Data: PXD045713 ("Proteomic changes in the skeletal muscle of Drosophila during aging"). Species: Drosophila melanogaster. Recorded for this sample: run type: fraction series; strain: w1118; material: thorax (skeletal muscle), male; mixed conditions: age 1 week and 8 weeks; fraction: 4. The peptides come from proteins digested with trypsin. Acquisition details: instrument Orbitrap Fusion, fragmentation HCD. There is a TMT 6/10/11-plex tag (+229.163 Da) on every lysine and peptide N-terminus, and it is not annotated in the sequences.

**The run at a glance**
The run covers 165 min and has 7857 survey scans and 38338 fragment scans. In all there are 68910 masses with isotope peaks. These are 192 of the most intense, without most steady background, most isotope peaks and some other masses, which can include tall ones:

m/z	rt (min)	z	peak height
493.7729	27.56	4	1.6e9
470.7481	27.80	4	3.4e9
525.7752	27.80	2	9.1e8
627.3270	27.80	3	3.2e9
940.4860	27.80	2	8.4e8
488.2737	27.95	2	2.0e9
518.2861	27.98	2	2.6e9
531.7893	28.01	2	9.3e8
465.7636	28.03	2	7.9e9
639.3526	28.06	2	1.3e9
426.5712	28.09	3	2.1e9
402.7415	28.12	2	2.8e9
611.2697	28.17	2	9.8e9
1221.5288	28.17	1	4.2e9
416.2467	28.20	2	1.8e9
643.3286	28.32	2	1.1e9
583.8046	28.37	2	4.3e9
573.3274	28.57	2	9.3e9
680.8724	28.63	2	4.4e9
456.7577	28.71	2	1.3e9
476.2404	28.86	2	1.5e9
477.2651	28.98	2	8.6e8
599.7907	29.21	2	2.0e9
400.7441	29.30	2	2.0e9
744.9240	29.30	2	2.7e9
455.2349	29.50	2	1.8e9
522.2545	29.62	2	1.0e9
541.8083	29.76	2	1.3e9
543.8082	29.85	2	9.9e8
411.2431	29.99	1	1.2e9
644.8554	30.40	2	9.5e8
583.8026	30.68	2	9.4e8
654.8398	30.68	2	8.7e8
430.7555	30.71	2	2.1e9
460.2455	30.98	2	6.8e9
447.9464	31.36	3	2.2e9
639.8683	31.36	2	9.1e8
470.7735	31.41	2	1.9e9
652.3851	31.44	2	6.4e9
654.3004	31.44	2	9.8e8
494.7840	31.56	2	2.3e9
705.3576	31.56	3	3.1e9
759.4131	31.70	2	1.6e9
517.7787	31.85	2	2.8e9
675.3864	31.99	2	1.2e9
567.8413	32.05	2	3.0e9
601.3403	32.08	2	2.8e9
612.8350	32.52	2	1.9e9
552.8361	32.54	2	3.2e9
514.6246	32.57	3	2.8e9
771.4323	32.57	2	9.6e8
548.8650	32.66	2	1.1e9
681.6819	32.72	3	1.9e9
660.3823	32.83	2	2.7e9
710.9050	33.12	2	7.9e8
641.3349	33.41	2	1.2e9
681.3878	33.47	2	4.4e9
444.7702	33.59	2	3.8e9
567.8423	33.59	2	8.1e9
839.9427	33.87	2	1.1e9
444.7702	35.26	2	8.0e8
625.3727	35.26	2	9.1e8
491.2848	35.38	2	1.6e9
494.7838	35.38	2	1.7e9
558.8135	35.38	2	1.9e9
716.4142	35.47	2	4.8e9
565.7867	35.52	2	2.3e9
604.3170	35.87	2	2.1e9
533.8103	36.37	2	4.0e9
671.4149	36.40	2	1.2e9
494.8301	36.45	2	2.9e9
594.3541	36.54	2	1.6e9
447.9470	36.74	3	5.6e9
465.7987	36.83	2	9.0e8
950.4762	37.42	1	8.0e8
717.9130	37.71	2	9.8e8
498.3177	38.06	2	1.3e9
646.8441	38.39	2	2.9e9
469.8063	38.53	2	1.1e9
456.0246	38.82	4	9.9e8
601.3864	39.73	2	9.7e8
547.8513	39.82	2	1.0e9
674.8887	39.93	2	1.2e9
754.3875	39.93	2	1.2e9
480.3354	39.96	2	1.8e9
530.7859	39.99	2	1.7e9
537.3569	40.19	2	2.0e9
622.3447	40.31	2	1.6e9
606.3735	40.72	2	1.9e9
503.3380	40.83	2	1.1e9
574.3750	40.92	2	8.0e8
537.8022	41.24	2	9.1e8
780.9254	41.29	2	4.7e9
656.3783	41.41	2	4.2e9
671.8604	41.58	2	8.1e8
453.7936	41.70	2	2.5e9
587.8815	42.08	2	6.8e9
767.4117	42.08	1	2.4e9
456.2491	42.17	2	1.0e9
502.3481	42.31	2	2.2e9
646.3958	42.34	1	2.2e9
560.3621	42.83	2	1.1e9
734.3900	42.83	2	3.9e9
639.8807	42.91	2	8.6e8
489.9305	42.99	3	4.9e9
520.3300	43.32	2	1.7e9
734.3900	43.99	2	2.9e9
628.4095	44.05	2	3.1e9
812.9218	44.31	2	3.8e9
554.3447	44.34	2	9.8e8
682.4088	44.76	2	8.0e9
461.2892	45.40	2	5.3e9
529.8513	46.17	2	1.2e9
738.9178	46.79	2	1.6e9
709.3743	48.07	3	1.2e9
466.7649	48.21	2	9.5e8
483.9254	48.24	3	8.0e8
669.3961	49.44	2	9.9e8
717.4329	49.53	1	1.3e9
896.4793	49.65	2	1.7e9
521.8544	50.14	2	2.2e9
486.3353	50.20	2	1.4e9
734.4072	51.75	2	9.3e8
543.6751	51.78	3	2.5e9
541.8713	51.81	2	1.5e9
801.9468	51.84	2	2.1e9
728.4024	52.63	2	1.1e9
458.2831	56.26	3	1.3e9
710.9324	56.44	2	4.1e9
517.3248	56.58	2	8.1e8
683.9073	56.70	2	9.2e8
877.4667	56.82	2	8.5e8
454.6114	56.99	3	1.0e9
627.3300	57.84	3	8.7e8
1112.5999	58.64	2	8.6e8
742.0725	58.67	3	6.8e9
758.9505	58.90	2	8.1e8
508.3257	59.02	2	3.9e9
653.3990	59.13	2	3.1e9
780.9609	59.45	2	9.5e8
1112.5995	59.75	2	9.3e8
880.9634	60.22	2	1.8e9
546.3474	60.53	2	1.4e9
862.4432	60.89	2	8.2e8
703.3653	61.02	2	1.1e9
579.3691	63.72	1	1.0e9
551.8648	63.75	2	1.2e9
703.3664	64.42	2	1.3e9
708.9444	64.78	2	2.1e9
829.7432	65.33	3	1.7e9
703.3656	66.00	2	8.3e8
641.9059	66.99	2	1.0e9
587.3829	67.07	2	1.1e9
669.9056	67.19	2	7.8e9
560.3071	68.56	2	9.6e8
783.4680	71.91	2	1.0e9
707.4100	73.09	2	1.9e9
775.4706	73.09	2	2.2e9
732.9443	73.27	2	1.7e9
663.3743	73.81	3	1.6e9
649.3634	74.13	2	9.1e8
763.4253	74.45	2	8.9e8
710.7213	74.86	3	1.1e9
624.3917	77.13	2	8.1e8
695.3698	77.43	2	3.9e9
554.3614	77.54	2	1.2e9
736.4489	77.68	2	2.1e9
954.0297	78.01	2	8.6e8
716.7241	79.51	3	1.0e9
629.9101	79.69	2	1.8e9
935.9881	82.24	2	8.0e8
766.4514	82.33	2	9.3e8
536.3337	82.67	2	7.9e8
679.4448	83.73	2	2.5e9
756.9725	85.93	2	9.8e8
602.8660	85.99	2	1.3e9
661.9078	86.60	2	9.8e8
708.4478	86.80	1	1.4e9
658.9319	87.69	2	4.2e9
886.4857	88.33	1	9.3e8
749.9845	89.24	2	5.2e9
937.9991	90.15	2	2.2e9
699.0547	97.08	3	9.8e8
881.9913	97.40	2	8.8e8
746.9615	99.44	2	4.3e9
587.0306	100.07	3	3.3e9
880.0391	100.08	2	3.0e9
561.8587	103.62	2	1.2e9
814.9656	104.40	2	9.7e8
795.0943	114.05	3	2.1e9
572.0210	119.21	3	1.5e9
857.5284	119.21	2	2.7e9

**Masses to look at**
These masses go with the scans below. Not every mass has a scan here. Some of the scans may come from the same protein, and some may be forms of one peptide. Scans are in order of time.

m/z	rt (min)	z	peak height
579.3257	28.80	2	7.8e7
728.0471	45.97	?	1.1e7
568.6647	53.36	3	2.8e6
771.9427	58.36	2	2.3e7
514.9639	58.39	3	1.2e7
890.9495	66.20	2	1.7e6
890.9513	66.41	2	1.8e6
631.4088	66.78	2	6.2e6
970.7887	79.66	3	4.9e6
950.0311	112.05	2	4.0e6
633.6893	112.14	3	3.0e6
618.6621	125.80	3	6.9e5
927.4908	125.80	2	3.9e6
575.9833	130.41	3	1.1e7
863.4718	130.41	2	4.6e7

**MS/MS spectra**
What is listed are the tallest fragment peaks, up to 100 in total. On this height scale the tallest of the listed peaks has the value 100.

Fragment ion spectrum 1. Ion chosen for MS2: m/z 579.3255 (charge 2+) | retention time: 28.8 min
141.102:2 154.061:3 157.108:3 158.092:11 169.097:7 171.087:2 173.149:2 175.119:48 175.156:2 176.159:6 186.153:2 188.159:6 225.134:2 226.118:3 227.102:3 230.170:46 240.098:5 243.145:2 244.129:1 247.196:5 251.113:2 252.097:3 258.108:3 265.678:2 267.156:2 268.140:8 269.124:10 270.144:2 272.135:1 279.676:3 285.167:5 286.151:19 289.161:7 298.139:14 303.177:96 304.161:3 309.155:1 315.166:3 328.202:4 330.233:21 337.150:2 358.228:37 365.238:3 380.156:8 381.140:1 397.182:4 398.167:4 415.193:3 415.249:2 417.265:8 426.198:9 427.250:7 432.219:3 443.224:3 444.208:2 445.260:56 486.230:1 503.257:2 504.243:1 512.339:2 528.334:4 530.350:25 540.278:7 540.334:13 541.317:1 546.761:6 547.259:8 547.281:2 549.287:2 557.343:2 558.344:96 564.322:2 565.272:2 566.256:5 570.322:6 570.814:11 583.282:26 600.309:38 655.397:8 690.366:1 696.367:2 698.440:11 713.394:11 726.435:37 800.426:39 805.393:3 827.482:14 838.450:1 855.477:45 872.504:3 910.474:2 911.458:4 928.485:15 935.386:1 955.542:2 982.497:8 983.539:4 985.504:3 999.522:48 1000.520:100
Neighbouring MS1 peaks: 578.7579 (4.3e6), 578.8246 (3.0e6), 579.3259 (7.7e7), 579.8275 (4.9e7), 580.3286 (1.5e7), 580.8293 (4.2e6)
Proposed sequence: QSLPAEQR
Match probability: 99%
Close rivals: -
Peak identities:
141.102 internal PA-CO
157.108 y1-H2O
158.092 y1-NH3
169.097 internal PA
175.119 y1
230.170 tag ion
240.098 internal EQ-H2O
258.108 internal EQ
285.167 y2-H2O
286.151 y2-NH3
298.139 internal PAE
303.177 y2
330.233 a1
358.228 b1
415.193 y3-NH3
417.265 a2
426.198 internal PAEQ
427.250 b2-H2O
432.219 y3
445.260 b2
486.230 y4-NH3
503.257 y4
530.350 a3
540.334 b3-H2O
541.317 b3-NH3
558.344 b3
570.322 parent-H2O^2+
570.814 parent-NH3^2+
583.282 y5-NH3
600.309 y5
655.397 b4
696.367 y6-NH3
698.440 a5
713.394 y6
726.435 b5
800.426 y7
827.482 a6
838.450 b6-NH3
855.477 b6
955.542 a7
983.539 b7

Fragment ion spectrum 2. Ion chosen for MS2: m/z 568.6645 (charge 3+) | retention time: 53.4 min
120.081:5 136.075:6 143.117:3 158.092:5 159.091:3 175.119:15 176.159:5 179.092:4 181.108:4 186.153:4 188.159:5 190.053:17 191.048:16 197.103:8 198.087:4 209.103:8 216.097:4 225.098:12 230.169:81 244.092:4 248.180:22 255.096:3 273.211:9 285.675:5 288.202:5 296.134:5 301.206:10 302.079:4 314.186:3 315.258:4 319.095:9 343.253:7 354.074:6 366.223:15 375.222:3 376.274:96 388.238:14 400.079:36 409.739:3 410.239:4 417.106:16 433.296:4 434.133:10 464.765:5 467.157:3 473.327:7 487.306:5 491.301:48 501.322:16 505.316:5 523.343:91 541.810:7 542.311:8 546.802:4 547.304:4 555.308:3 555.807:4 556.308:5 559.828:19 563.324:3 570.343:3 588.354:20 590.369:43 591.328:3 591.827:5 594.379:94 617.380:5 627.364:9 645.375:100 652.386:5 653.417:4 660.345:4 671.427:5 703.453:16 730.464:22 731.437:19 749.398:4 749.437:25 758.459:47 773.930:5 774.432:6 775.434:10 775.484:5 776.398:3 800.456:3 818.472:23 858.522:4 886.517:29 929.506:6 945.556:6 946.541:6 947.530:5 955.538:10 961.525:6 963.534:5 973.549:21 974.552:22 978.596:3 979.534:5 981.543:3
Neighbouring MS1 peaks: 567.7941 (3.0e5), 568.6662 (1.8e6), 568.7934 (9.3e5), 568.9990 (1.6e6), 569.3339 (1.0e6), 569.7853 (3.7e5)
Proposed sequence: ASLSGIQSHAFK
Match probability: 99%
Close rivals: -
Peak identities:
120.081 imm(F)
181.108 internal HA-CO
197.103 internal SH-CO
198.087 internal QS-H2O
209.103 internal HA
216.097 internal QS
225.098 internal SH
230.169 tag ion
273.211 a1
296.134 internal SHA
301.206 b1
366.223 y4^2+
376.274 y1
388.238 b2
409.739 y5^2+
464.765 y6-H2O^2+
473.327 a3
501.322 b3
523.343 y2
546.802 b9-H2O^2+
547.304 b9-H2O^2+ isotope
555.807 b9^2+
570.343 b4-H2O
588.354 b4
591.328 b10^2+
594.379 y3
617.380 a5
627.364 b5-H2O
645.375 b5
730.464 a6
731.437 y4
758.459 b6
800.456 y5-H2O
818.472 y5
858.522 a7
886.517 b7
929.506 y6-NH3
945.556 a8
955.538 b8-H2O
973.549 b8
974.552 b8 isotope

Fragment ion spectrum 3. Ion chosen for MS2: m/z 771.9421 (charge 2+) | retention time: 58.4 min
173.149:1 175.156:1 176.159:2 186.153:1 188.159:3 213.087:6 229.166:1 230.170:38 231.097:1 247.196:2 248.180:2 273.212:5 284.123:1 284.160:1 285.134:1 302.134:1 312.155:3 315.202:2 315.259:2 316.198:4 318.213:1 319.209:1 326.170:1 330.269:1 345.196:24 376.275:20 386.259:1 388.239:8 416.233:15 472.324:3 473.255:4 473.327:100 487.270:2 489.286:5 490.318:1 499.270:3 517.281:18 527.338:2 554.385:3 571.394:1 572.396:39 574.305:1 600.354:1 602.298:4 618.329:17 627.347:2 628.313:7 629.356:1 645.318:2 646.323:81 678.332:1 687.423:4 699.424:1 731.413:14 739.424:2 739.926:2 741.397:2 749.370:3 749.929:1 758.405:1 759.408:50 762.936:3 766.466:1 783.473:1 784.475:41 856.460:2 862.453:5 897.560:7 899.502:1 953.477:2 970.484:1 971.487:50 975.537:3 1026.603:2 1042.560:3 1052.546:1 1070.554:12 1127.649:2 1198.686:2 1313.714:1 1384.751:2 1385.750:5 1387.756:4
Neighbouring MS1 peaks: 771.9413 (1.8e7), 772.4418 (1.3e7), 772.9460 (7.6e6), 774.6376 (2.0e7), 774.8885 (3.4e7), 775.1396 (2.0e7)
Proposed sequence: DATELPDVPK
Match probability: 99%
Close rivals: -
Peak identities:
213.087 internal PD
230.170 tag ion
231.097 internal TE
284.123 internal ATE-H2O
302.134 internal ATE
312.155 internal PDV
326.170 internal LPD
345.196 b1
376.275 y1
388.239 a2
416.233 b2
473.327 y2
489.286 a3
499.270 b3-H2O
517.281 b3
554.385 y3-H2O
572.396 y3
618.329 a4
628.313 b4-H2O
646.323 b4
687.423 y4
731.413 a5
741.397 b5-H2O
759.408 b5
762.936 parent-H2O^2+
766.466 y5-H2O
784.475 y5
856.460 b6
897.560 y6
953.477 b7-H2O
971.487 b7
1026.603 y7
1042.560 a8
1052.546 b8-H2O
1070.554 b8
1127.649 y8
1198.686 y9

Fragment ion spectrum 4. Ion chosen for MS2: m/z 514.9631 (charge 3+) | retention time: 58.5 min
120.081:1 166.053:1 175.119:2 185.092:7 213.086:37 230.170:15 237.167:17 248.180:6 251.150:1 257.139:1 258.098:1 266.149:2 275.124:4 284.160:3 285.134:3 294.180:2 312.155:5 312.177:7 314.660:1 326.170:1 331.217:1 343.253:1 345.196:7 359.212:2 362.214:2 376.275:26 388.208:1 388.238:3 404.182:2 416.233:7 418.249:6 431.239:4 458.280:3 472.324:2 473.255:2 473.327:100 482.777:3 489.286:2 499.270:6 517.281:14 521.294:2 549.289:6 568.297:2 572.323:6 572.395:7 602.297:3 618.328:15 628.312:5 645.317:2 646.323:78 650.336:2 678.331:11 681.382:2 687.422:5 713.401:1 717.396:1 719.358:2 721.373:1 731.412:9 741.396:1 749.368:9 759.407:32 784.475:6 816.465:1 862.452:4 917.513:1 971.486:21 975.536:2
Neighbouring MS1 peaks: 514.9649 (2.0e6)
Same neutral mass as scan 3, in a different charge state and at about the same time. Recurring here: that scan's b4, b5, b7, y1, y2, y3, y4 and y5.
Proposed sequence: DATELPDVPK
Match probability: 99%
Close rivals: -
Peak identities:
185.092 internal PD-CO
213.086 internal PD
230.170 tag ion
237.167 y2^2+
312.155 internal PDV
326.170 internal LPD
345.196 b1
376.275 y1
388.238 a2
416.233 b2
473.327 y2
489.286 a3
499.270 b3-H2O
517.281 b3
572.395 y3
618.328 a4
628.312 b4-H2O
646.323 b4
687.422 y4
731.412 a5
741.396 b5-H2O
759.407 b5
784.475 y5
971.486 b7

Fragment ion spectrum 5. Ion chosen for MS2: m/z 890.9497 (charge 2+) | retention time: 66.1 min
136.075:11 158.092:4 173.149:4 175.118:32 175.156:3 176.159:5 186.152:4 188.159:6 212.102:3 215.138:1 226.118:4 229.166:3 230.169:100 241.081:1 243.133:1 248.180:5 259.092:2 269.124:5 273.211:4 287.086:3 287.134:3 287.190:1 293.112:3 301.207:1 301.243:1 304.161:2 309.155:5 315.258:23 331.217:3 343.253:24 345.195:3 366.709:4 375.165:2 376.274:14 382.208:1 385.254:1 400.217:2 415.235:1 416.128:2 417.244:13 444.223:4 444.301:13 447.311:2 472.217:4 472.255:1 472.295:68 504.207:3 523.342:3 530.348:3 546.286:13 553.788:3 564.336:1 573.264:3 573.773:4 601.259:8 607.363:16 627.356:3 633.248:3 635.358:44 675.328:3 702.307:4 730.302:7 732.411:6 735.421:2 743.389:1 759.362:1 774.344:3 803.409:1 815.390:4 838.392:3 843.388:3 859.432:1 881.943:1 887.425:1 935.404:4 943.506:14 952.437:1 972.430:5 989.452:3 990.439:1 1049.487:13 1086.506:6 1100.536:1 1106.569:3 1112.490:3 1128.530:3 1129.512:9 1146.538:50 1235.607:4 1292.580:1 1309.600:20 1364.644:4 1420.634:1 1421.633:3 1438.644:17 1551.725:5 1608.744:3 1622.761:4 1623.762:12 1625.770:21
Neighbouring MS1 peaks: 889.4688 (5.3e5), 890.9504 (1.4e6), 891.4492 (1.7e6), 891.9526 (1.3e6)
Proposed sequence: IEYPPNYEELER
Match probability: 99%
Close rivals: -
Peak identities:
136.075 imm(Y)
158.092 y1-NH3
175.118 y1
212.102 internal PN
215.138 internal EL-CO
230.169 tag ion
241.081 internal EE-H2O
243.133 internal EL
259.092 internal EE
287.134 y2-NH3
293.112 internal EY
304.161 y2
309.155 internal PPN
315.258 a1
343.253 b1
375.165 internal PNY
400.217 y3-NH3
417.244 y3
444.301 a2
472.217 internal YPPN
472.295 b2
504.207 internal PNYE
546.286 y4
573.773 y9^2+
601.259 internal PPNYE
607.363 a3
633.248 internal PNYEE
635.358 b3
675.328 y5
730.302 internal PPNYEE
732.411 b4
838.392 y6
881.943 parent-H2O^2+
935.404 y7-NH3
943.506 b6
952.437 y7
1049.487 y8
1106.569 b7
1128.530 y9-H2O
1129.512 y9-NH3
1146.538 y9
1235.607 b8
1292.580 y10-NH3
1309.600 y10
1364.644 b9
1420.634 y11-H2O
1438.644 y11

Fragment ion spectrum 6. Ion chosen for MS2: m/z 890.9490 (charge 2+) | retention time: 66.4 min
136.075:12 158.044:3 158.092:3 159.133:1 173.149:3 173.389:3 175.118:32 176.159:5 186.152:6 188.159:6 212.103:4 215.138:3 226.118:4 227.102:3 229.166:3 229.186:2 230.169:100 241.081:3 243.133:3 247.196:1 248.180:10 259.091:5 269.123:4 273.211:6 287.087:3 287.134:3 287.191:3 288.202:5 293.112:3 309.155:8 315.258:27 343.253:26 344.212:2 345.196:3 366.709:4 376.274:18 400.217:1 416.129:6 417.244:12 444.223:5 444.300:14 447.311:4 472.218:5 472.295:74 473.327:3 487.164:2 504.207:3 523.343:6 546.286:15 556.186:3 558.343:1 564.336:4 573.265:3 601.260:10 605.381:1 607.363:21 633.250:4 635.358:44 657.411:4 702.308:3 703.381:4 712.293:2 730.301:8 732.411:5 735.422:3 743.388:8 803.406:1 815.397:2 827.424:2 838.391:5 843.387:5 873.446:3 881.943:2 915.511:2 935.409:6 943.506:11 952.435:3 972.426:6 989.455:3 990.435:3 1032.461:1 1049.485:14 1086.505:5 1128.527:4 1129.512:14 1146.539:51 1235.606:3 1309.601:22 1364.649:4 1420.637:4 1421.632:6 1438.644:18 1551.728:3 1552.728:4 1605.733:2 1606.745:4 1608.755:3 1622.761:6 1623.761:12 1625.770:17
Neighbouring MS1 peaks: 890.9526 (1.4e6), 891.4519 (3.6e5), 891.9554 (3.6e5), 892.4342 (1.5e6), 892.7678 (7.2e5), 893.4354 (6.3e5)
The same precursor as scan 5 and at about the same time. Shared peaks include scan 5's y3, y4, y6, y7, y8, y9, y10 and y11.
Proposed sequence: IEYPPNYEELER
Match probability: 99%
Close rivals: -
Peak identities:
136.075 imm(Y)
158.092 y1-NH3
175.118 y1
212.103 internal PN
215.138 internal EL-CO
230.169 tag ion
241.081 internal EE-H2O
243.133 internal EL
259.091 internal EE
287.134 y2-NH3
293.112 internal EY
309.155 internal PPN
315.258 a1
343.253 b1
400.217 y3-NH3
417.244 y3
444.300 a2
472.218 internal YPPN
472.295 b2
504.207 internal PNYE
546.286 y4
601.260 internal PPNYE
607.363 a3
633.250 internal PNYEE
635.358 b3
730.301 internal PPNYEE
732.411 b4
838.391 y6
881.943 parent-H2O^2+
915.511 a6
935.409 y7-NH3
943.506 b6
952.435 y7
1032.461 y8-NH3
1049.485 y8
1128.527 y9-H2O
1129.512 y9-NH3
1146.539 y9
1235.606 b8
1309.601 y10
1364.649 b9
1420.637 y11-H2O
1421.632 y11-H2O isotope
1438.644 y11

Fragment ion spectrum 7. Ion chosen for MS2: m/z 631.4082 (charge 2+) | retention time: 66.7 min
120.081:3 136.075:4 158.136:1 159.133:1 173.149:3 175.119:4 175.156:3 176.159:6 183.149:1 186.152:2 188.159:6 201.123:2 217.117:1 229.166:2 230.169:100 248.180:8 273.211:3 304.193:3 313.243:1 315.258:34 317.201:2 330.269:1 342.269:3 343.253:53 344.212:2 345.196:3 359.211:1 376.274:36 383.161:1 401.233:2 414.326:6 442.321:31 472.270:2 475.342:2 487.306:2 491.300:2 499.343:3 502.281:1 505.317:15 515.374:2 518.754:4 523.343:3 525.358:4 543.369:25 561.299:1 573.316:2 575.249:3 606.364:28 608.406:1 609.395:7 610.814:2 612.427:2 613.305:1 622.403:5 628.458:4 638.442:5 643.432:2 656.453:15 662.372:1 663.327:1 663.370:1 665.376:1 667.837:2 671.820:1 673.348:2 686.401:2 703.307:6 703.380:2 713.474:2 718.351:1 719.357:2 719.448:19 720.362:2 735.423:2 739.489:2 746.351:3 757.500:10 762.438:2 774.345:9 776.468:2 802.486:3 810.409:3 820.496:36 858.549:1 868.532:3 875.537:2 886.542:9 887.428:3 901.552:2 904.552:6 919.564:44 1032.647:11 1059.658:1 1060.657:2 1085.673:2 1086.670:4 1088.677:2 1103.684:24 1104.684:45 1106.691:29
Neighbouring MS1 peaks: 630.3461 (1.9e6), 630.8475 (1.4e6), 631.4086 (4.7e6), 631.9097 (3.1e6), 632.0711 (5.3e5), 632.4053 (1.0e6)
Proposed sequence: IVTLTEK
Match probability: 99%
Close rivals: -
Peak identities:
201.123 internal VT
230.169 tag ion
315.258 a1
343.253 b1
376.274 y1
414.326 a2
442.321 b2
487.306 y2-H2O
505.317 y2
515.374 a3
525.358 b3-H2O
543.369 b3
606.364 y3
622.403 parent-H2O^2+
628.458 a4
638.442 b4-H2O
656.453 b4
719.448 y4
739.489 b5-H2O
757.500 b5
802.486 y5-H2O
820.496 y5
858.549 a6
868.532 b6-H2O
886.542 b6
901.552 y6-H2O
919.564 y6

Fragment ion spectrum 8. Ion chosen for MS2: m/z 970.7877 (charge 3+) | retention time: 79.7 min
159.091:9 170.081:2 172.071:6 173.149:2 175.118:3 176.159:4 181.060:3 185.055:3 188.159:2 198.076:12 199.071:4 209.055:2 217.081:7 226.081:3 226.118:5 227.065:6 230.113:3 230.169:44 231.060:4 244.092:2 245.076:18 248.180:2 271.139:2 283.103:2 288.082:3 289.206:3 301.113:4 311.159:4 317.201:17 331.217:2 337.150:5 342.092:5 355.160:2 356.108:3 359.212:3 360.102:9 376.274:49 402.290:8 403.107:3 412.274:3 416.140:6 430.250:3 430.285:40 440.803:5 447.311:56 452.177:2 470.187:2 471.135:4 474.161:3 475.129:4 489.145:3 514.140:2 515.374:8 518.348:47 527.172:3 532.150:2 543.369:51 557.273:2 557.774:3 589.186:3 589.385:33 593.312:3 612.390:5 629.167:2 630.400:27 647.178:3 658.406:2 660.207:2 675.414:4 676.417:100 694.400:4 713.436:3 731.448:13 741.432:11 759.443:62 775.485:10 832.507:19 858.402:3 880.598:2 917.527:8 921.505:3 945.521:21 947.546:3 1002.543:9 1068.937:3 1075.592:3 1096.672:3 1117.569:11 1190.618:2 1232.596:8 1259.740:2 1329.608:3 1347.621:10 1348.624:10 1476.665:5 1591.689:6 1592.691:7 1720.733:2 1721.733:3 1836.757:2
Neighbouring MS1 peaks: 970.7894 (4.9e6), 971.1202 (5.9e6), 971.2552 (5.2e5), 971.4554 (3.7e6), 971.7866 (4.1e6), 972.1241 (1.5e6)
Proposed sequence: SLISEWGDDDEDEDENGVSAAAK
Match probability: 99%
Close rivals: -
Peak identities:
159.091 imm(W)
172.071 internal NG
199.071 internal SE-H2O
217.081 internal SE
226.081 internal EN-H2O
227.065 internal DE-H2O
230.113 internal SAA
230.169 tag ion
231.060 internal DD
244.092 internal EN
245.076 internal DE
271.139 internal NGV
283.103 internal ENG-H2O
288.082 internal GDD
289.206 a1
301.113 internal ENG
317.201 b1
342.092 internal DDE-H2O
360.102 internal DDE
376.274 y1
402.290 a2
403.107 internal GDDD
412.274 b2-H2O
416.140 internal DENG
430.285 b2
447.311 y2
474.161 internal WGDD
475.129 internal DDDE
489.145 internal DEDE
515.374 a3
518.348 y3
543.369 b3
589.385 y4
612.390 b4-H2O
630.400 b4
658.406 y5-H2O
676.417 y5
731.448 a5
741.432 b5-H2O
759.443 b5
775.485 y6
832.507 y7
917.527 a6
945.521 b6
1002.543 b7
1075.592 y9
1117.569 b8
1190.618 y10
1232.596 b9
1329.608 b10-H2O
1347.621 b10
1348.624 b10 isotope
1476.665 b11
1591.689 b12
1592.691 b12 isotope
1720.733 b13
1721.733 b13 isotope

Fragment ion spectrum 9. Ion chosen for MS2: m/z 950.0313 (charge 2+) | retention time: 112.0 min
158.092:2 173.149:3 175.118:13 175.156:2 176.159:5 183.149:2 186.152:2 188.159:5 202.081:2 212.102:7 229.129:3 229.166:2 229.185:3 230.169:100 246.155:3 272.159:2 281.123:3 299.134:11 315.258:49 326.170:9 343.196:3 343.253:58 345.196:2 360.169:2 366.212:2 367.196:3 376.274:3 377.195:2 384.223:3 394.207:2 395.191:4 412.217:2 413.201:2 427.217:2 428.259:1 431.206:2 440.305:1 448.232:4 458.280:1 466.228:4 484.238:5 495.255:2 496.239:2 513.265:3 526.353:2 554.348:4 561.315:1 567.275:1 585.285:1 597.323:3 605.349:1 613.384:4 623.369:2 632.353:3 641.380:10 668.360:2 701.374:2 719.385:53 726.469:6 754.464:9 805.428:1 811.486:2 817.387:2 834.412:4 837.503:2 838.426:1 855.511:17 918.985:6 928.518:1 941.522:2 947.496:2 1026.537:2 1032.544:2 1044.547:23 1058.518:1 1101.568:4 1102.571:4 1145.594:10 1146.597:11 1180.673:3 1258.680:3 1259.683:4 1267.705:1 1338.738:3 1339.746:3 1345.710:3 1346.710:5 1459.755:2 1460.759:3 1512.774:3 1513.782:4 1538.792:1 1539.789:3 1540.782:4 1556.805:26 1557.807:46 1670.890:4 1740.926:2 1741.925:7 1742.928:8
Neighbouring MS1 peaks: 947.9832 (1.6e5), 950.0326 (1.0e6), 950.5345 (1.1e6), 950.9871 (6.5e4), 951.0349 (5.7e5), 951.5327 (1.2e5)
Proposed sequence: LPNSITPLDSAIAMAR
Match probability: 99%
Close rivals: -
Peak identities:
158.092 y1-NH3
175.118 y1
202.081 internal NS
212.102 internal PN
229.129 y2-NH3
230.169 tag ion
246.155 y2
272.159 internal SAI
281.123 internal PNS-H2O
299.134 internal PNS
315.258 a1
326.170 internal PLD
343.196 internal SAIA
343.253 b1
360.169 y3-NH3
377.195 y3
412.217 internal PNSI
413.201 internal PLDS
427.217 internal TPLD
431.206 y4-NH3
440.305 b2
448.232 y4
484.238 internal PLDSA
513.265 internal PNSIT
526.353 a3
554.348 b3
561.315 y5
597.323 internal PLDSAI
613.384 a4
623.369 b4-H2O
632.353 y6
641.380 b4
701.374 y7-H2O
719.385 y7
726.469 a5
754.464 b5
817.387 y8-NH3
834.412 y8
837.503 b6-H2O
855.511 b6
941.522 parent-NH3^2+
947.496 y9
1026.537 y10-H2O
1044.547 y10
1145.594 y11
1146.597 y11 isotope
1180.673 b9
1258.680 y12
1259.683 y12 isotope
1267.705 b10
1338.738 b11
1339.746 b11 isotope
1345.710 y13
1459.755 y14
1460.759 y14 isotope
1538.792 y15-H2O
1539.789 y15-NH3
1540.782 y15-NH3 isotope
1556.805 y15
1557.807 y15 isotope

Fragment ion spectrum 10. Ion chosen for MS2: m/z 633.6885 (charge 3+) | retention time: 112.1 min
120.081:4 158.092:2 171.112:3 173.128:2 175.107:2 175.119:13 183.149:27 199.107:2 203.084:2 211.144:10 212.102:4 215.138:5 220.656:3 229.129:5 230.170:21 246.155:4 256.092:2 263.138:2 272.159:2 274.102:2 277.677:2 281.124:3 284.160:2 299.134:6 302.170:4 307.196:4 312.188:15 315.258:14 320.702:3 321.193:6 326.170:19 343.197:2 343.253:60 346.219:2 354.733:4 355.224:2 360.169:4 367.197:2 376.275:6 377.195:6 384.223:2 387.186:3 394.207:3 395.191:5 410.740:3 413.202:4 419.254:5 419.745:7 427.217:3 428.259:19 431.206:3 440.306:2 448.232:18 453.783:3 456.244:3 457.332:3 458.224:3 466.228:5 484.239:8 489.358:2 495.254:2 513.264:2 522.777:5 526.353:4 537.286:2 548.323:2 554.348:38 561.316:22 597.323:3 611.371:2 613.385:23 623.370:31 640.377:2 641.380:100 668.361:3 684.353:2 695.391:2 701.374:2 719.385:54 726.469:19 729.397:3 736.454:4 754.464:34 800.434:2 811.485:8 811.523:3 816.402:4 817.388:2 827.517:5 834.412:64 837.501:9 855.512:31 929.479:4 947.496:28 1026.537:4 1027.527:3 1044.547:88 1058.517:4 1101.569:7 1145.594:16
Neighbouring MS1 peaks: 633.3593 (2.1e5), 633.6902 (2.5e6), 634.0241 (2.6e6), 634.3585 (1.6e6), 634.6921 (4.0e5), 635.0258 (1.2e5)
The same neutral mass as scan 9, in a different charge state and at about the same time. The peaks in common include that scan's y3, y4, y5, y7, y8, y9, y10 and y11.
Proposed sequence: LPNSITPLDSAIAMAR
Match probability: 99%
Close rivals: -
Peak identities:
158.092 y1-NH3
171.112 internal TP-CO
175.119 y1
183.149 internal PL-CO
199.107 internal TP
203.084 internal AM
211.144 internal PL
212.102 internal PN
215.138 internal IT
229.129 y2-NH3
230.170 tag ion
246.155 y2
256.092 internal DSA-H2O
272.159 internal SAI
274.102 internal DSA
281.124 internal PNS-H2O
284.160 internal SIT-H2O
299.134 internal PNS
302.170 internal SIT
312.188 internal ITP
315.258 a1
326.170 internal PLD
343.197 internal SAIA
343.253 b1
360.169 y3-NH3
377.195 y3
387.186 internal LDSA
413.202 internal PLDS
427.217 internal TPLD
431.206 y4-NH3
440.306 b2
448.232 y4
484.239 internal PLDSA
513.264 internal PNSIT
522.777 y10^2+
526.353 a3
554.348 b3
561.316 y5
597.323 internal PLDSAI
613.385 a4
623.370 b4-H2O
641.380 b4
701.374 y7-H2O
719.385 y7
726.469 a5
736.454 b5-H2O
754.464 b5
816.402 y8-H2O
817.388 y8-NH3
827.517 a6
834.412 y8
837.501 b6-H2O
855.512 b6
929.479 y9-H2O
947.496 y9
1026.537 y10-H2O
1027.527 y10-NH3
1044.547 y10
1145.594 y11

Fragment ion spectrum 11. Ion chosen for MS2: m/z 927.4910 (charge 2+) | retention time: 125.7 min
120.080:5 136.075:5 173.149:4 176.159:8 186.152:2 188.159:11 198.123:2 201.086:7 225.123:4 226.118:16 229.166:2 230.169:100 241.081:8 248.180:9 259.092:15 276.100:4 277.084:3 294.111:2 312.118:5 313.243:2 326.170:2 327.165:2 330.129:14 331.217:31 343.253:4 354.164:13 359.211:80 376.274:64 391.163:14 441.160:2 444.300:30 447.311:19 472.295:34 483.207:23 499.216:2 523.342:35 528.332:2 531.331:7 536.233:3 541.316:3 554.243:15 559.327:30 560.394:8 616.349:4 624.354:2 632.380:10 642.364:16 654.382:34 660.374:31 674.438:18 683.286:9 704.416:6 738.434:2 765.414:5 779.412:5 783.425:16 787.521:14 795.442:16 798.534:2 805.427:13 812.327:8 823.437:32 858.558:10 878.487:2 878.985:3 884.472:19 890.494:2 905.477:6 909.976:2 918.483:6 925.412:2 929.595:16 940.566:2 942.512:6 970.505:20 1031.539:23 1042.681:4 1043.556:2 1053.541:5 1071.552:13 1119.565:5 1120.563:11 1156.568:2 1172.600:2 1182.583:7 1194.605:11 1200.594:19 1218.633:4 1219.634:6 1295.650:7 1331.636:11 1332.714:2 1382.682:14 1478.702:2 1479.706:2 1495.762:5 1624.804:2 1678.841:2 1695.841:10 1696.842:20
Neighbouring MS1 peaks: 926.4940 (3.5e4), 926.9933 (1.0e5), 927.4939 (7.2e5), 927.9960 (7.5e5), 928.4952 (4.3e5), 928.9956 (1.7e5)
Proposed sequence: EISTYFTEMFK
Match probability: 99%
Close rivals: -
Peak identities:
120.080 imm(F)
136.075 imm(Y)
230.169 tag ion
331.217 a1
359.211 b1
376.274 y1
444.300 a2
472.295 b2
499.216 internal STYF
523.342 y2
531.331 a3
541.316 b3-H2O
559.327 b3
632.380 a4
642.364 b4-H2O
654.382 y3
660.374 b4
765.414 y4-H2O
783.425 y4
795.442 a5
805.427 b5-H2O
823.437 b5
884.472 y5
918.483 parent-H2O^2+
942.512 a6
970.505 b6
1031.539 y6
1043.556 a7
1053.541 b7-H2O
1071.552 b7
1172.600 a8
1182.583 b8-H2O
1194.605 y7
1200.594 b8
1295.650 y8
1331.636 b9
1382.682 y9
1478.702 b10
1479.706 b10 isotope
1495.762 y10

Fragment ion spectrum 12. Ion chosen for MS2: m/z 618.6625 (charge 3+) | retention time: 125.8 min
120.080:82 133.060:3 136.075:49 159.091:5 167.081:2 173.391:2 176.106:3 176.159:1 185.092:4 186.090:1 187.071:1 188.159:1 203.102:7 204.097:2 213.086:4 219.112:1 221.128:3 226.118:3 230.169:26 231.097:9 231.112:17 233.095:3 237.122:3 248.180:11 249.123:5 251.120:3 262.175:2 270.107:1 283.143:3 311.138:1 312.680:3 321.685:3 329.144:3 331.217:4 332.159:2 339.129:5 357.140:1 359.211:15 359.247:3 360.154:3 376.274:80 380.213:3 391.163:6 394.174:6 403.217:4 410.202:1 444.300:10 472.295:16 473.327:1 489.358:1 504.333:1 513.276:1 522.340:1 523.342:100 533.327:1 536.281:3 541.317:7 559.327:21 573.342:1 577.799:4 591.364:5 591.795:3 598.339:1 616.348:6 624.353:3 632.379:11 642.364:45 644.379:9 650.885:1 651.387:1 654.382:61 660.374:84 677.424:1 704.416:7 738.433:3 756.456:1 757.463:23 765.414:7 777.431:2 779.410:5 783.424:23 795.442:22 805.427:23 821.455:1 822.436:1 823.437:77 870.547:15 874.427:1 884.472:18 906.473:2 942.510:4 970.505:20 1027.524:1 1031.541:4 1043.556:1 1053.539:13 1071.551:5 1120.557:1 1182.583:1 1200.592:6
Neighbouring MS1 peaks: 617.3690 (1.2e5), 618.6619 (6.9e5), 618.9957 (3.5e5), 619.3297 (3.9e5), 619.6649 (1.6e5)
The same neutral mass as scan 11, at another charge and at about the same time. Shared peaks include that scan's b7, b8, y1, y2, y3, y4, y5 and y6.
Proposed sequence: EISTYFTEMFK
Match probability: 99%
Close rivals: -
Peak identities:
120.080 imm(F)
136.075 imm(Y)
203.102 internal TE-CO
213.086 internal TE-H2O
221.128 internal FT-CO
230.169 tag ion
231.097 internal TE
231.112 internal FT-H2O
249.123 internal FT
262.175 y2^2+
283.143 internal YF-CO
311.138 internal YF
331.217 a1
359.211 b1
359.247 y1-NH3
376.274 y1
444.300 a2
472.295 b2
523.342 y2
541.317 b3-H2O
559.327 b3
632.379 a4
642.364 b4-H2O
654.382 y3
660.374 b4
765.414 y4-H2O
783.424 y4
795.442 a5
805.427 b5-H2O
823.437 b5
884.472 y5
942.510 a6
970.505 b6
1031.541 y6
1043.556 a7
1053.539 b7-H2O
1071.551 b7
1182.583 b8-H2O
1200.592 b8

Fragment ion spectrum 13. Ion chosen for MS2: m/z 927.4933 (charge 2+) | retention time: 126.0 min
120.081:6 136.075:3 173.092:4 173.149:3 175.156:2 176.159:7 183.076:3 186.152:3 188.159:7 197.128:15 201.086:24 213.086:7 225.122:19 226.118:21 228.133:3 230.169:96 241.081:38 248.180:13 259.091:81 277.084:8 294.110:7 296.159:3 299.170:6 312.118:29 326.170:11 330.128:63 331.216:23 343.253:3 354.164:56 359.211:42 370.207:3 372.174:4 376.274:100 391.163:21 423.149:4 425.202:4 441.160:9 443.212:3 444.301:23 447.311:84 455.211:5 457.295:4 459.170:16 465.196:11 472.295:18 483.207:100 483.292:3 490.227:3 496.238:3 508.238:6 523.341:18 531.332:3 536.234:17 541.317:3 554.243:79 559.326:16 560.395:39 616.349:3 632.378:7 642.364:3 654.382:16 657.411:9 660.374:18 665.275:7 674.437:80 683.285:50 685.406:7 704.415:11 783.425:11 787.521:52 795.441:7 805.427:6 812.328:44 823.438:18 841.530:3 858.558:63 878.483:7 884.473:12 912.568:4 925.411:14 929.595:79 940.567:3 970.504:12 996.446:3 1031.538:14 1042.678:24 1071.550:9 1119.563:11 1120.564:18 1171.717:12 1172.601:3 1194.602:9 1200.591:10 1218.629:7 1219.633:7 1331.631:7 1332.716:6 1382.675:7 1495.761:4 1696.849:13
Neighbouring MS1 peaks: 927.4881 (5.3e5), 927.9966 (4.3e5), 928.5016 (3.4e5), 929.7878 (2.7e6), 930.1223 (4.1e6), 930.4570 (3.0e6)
The same precursor as scan 11 and at about the same time. The peaks in common include that scan's y2, y3, y4, y5, y6, y7, y9 and y10.
Proposed sequence: EISTYFTEMFK
Match probability: 99%
Close rivals: -
Peak identities:
120.081 imm(F)
136.075 imm(Y)
230.169 tag ion
331.216 a1
359.211 b1
376.274 y1
444.301 a2
472.295 b2
523.341 y2
531.332 a3
541.317 b3-H2O
559.326 b3
632.378 a4
642.364 b4-H2O
654.382 y3
660.374 b4
783.425 y4
795.441 a5
805.427 b5-H2O
823.438 b5
884.473 y5
970.504 b6
1031.538 y6
1071.550 b7
1172.601 a8
1194.602 y7
1200.591 b8
1331.631 b9
1382.675 y9
1495.761 y10

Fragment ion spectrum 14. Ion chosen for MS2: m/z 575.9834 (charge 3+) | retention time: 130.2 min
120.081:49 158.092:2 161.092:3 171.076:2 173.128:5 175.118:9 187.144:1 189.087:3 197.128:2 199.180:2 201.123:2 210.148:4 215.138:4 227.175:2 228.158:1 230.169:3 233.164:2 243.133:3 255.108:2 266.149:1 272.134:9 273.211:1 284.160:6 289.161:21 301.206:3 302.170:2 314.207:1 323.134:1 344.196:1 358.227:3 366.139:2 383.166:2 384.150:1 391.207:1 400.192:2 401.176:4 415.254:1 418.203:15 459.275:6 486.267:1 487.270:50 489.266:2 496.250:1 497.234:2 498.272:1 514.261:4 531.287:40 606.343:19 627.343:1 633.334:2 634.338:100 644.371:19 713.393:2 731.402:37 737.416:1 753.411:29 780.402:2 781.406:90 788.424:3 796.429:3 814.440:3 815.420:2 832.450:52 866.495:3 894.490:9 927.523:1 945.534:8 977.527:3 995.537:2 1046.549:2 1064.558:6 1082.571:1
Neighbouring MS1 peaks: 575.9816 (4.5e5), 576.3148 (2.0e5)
Proposed sequence: AGEFFITSILENR
Match probability: 99%
Close rivals: -
Peak identities:
120.081 imm(F)
158.092 y1-NH3
161.092 internal TS-CO
171.076 internal TS-H2O
173.128 internal SI-CO
175.118 y1
187.144 internal IT-CO
189.087 internal TS
197.128 internal IT-H2O
199.180 internal IL-CO
201.123 internal SI
215.138 internal IT
227.175 internal IL
230.169 tag ion
243.133 internal LE
266.149 y4^2+
272.134 y2-NH3
273.211 a1
284.160 internal ITS-H2O
289.161 y2
301.206 b1
302.170 internal ITS
314.207 internal SIL
358.227 b2
400.192 y3-H2O
401.176 y3-NH3
415.254 internal ITSI
418.203 y3
459.275 a3
487.270 b3
514.261 y4-NH3
531.287 y4
606.343 a4
627.343 y5-NH3
634.338 b4
644.371 y5
713.393 y6-H2O
731.402 y6
753.411 a5
781.406 b5
814.440 y7-H2O
815.420 y7-NH3
832.450 y7
866.495 a6
894.490 b6
927.523 y8-H2O
945.534 y8
977.527 b7-H2O
995.537 b7
1064.558 b8-H2O
1082.571 b8

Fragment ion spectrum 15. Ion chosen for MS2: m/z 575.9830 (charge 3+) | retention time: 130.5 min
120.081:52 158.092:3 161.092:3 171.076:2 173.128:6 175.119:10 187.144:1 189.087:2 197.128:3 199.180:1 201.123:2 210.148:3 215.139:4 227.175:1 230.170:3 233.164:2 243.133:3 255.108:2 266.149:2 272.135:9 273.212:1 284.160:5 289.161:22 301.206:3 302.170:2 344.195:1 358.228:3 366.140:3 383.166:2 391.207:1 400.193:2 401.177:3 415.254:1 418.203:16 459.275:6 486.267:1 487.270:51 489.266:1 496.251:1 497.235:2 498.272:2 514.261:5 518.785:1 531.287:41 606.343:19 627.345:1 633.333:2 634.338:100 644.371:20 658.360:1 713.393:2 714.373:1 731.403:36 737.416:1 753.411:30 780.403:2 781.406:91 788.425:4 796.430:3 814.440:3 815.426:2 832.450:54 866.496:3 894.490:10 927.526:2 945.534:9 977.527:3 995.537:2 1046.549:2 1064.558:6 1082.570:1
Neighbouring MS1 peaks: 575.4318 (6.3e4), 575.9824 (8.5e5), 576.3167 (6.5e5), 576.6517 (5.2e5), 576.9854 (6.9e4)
The same precursor as scan 14 and at about the same time. The peaks in common include that scan's y2, y3, y4, y4^2+, y5, y6, y7 and y8.
Proposed sequence: AGEFFITSILENR
Match probability: 99%
Close rivals: -
Peak identities:
120.081 imm(F)
158.092 y1-NH3
161.092 internal TS-CO
171.076 internal TS-H2O
173.128 internal SI-CO
175.119 y1
187.144 internal IT-CO
189.087 internal TS
197.128 internal IT-H2O
199.180 internal IL-CO
201.123 internal SI
215.139 internal IT
227.175 internal IL
230.170 tag ion
243.133 internal LE
266.149 y4^2+
272.135 y2-NH3
273.212 a1
284.160 internal ITS-H2O
289.161 y2
301.206 b1
302.170 internal ITS
358.228 b2
400.193 y3-H2O
401.177 y3-NH3
415.254 internal ITSI
418.203 y3
459.275 a3
487.270 b3
514.261 y4-NH3
531.287 y4
606.343 a4
627.345 y5-NH3
634.338 b4
644.371 y5
713.393 y6-H2O
714.373 y6-NH3
731.403 y6
753.411 a5
781.406 b5
814.440 y7-H2O
815.426 y7-NH3
832.450 y7
866.496 a6
894.490 b6
927.526 y8-H2O
945.534 y8
977.527 b7-H2O
995.537 b7
1064.558 b8-H2O
1082.570 b8

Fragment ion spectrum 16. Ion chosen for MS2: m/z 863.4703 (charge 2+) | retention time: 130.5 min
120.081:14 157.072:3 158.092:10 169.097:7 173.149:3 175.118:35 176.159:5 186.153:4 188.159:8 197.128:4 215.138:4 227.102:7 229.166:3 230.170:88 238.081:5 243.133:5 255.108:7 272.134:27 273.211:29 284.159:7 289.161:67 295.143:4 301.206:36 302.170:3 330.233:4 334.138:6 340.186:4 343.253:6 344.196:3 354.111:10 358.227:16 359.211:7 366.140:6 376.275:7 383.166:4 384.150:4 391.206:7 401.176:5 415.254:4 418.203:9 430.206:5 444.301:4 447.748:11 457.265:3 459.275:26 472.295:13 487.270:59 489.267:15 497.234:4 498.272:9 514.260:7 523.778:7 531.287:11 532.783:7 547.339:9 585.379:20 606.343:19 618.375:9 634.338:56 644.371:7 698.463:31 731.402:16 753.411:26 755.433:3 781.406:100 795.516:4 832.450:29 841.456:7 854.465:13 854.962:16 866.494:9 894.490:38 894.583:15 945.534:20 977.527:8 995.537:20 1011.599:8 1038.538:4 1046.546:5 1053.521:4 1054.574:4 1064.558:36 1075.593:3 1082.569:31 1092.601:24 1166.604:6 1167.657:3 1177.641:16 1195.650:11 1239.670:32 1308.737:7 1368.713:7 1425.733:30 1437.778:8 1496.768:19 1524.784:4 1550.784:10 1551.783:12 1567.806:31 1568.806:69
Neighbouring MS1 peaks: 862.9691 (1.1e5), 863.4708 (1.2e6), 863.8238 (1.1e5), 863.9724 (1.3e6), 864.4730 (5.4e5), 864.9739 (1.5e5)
Same neutral mass as scan 15, in a different charge state and at about the same time. Recurring here: that scan's y1, y2, y3, y4, y5, y6, y7 and y8.
Proposed sequence: AGEFFITSILENR
Match probability: 99%
Close rivals: -
Peak identities:
120.081 imm(F)
158.092 y1-NH3
175.118 y1
197.128 internal IT-H2O
215.138 internal IT
230.170 tag ion
243.133 internal LE
272.134 y2-NH3
273.211 a1
284.159 internal ITS-H2O
289.161 y2
295.143 internal FF
301.206 b1
302.170 internal ITS
330.233 a2
334.138 internal GEF
358.227 b2
401.176 y3-NH3
415.254 internal ITSI
418.203 y3
459.275 a3
487.270 b3
514.260 y4-NH3
531.287 y4
606.343 a4
634.338 b4
644.371 y5
731.402 y6
753.411 a5
781.406 b5
832.450 y7
854.465 parent-H2O^2+
854.962 parent-NH3^2+
866.494 a6
894.490 b6
945.534 y8
977.527 b7-H2O
995.537 b7
1054.574 a8
1064.558 b8-H2O
1082.569 b8
1092.601 y9
1167.657 a9
1177.641 b9-H2O
1195.650 b9
1239.670 y10
1308.737 b10
1368.713 y11
1425.733 y12
1437.778 b11

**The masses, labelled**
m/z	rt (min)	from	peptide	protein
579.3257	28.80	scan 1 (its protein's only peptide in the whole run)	QSLPAEQR	SD06635p (Q95R56) (rests on one peptide)
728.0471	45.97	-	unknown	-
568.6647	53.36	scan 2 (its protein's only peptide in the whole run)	ASLSGIQSHAFK	chp (rests on one peptide)
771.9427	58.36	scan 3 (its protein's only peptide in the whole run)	DATELPDVPK	Rpn3 (rests on one peptide)
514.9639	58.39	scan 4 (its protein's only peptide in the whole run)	DATELPDVPK	Rpn3 (rests on one peptide)
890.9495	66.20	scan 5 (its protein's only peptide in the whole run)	IEYPPNYEELER	GH25466p (Q9VVE3) (rests on one peptide)
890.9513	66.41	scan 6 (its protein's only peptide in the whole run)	IEYPPNYEELER	GH25466p (Q9VVE3) (rests on one peptide)
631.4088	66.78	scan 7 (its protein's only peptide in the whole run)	IVTLTEK	Brat1 (rests on one peptide)
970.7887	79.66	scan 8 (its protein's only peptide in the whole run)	SLISEWGDDDEDEDENGVSAAAK	Cp190 (rests on one peptide)
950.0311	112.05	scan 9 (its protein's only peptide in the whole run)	LPNSITPLDSAIAMAR	RH63796p (Q8SXV8) (rests on one peptide)
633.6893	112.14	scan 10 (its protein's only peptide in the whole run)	LPNSITPLDSAIAMAR	RH63796p (Q8SXV8) (rests on one peptide)
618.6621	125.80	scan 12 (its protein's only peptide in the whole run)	EISTYFTEMFK	LD15494p (Q9VTD9) (rests on one peptide)
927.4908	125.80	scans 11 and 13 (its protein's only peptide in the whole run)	EISTYFTEMFK	LD15494p (Q9VTD9) (rests on one peptide)
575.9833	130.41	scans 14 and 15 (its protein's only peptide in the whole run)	AGEFFITSILENR	Las (rests on one peptide)
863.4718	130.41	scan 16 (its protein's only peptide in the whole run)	AGEFFITSILENR	Las (rests on one peptide)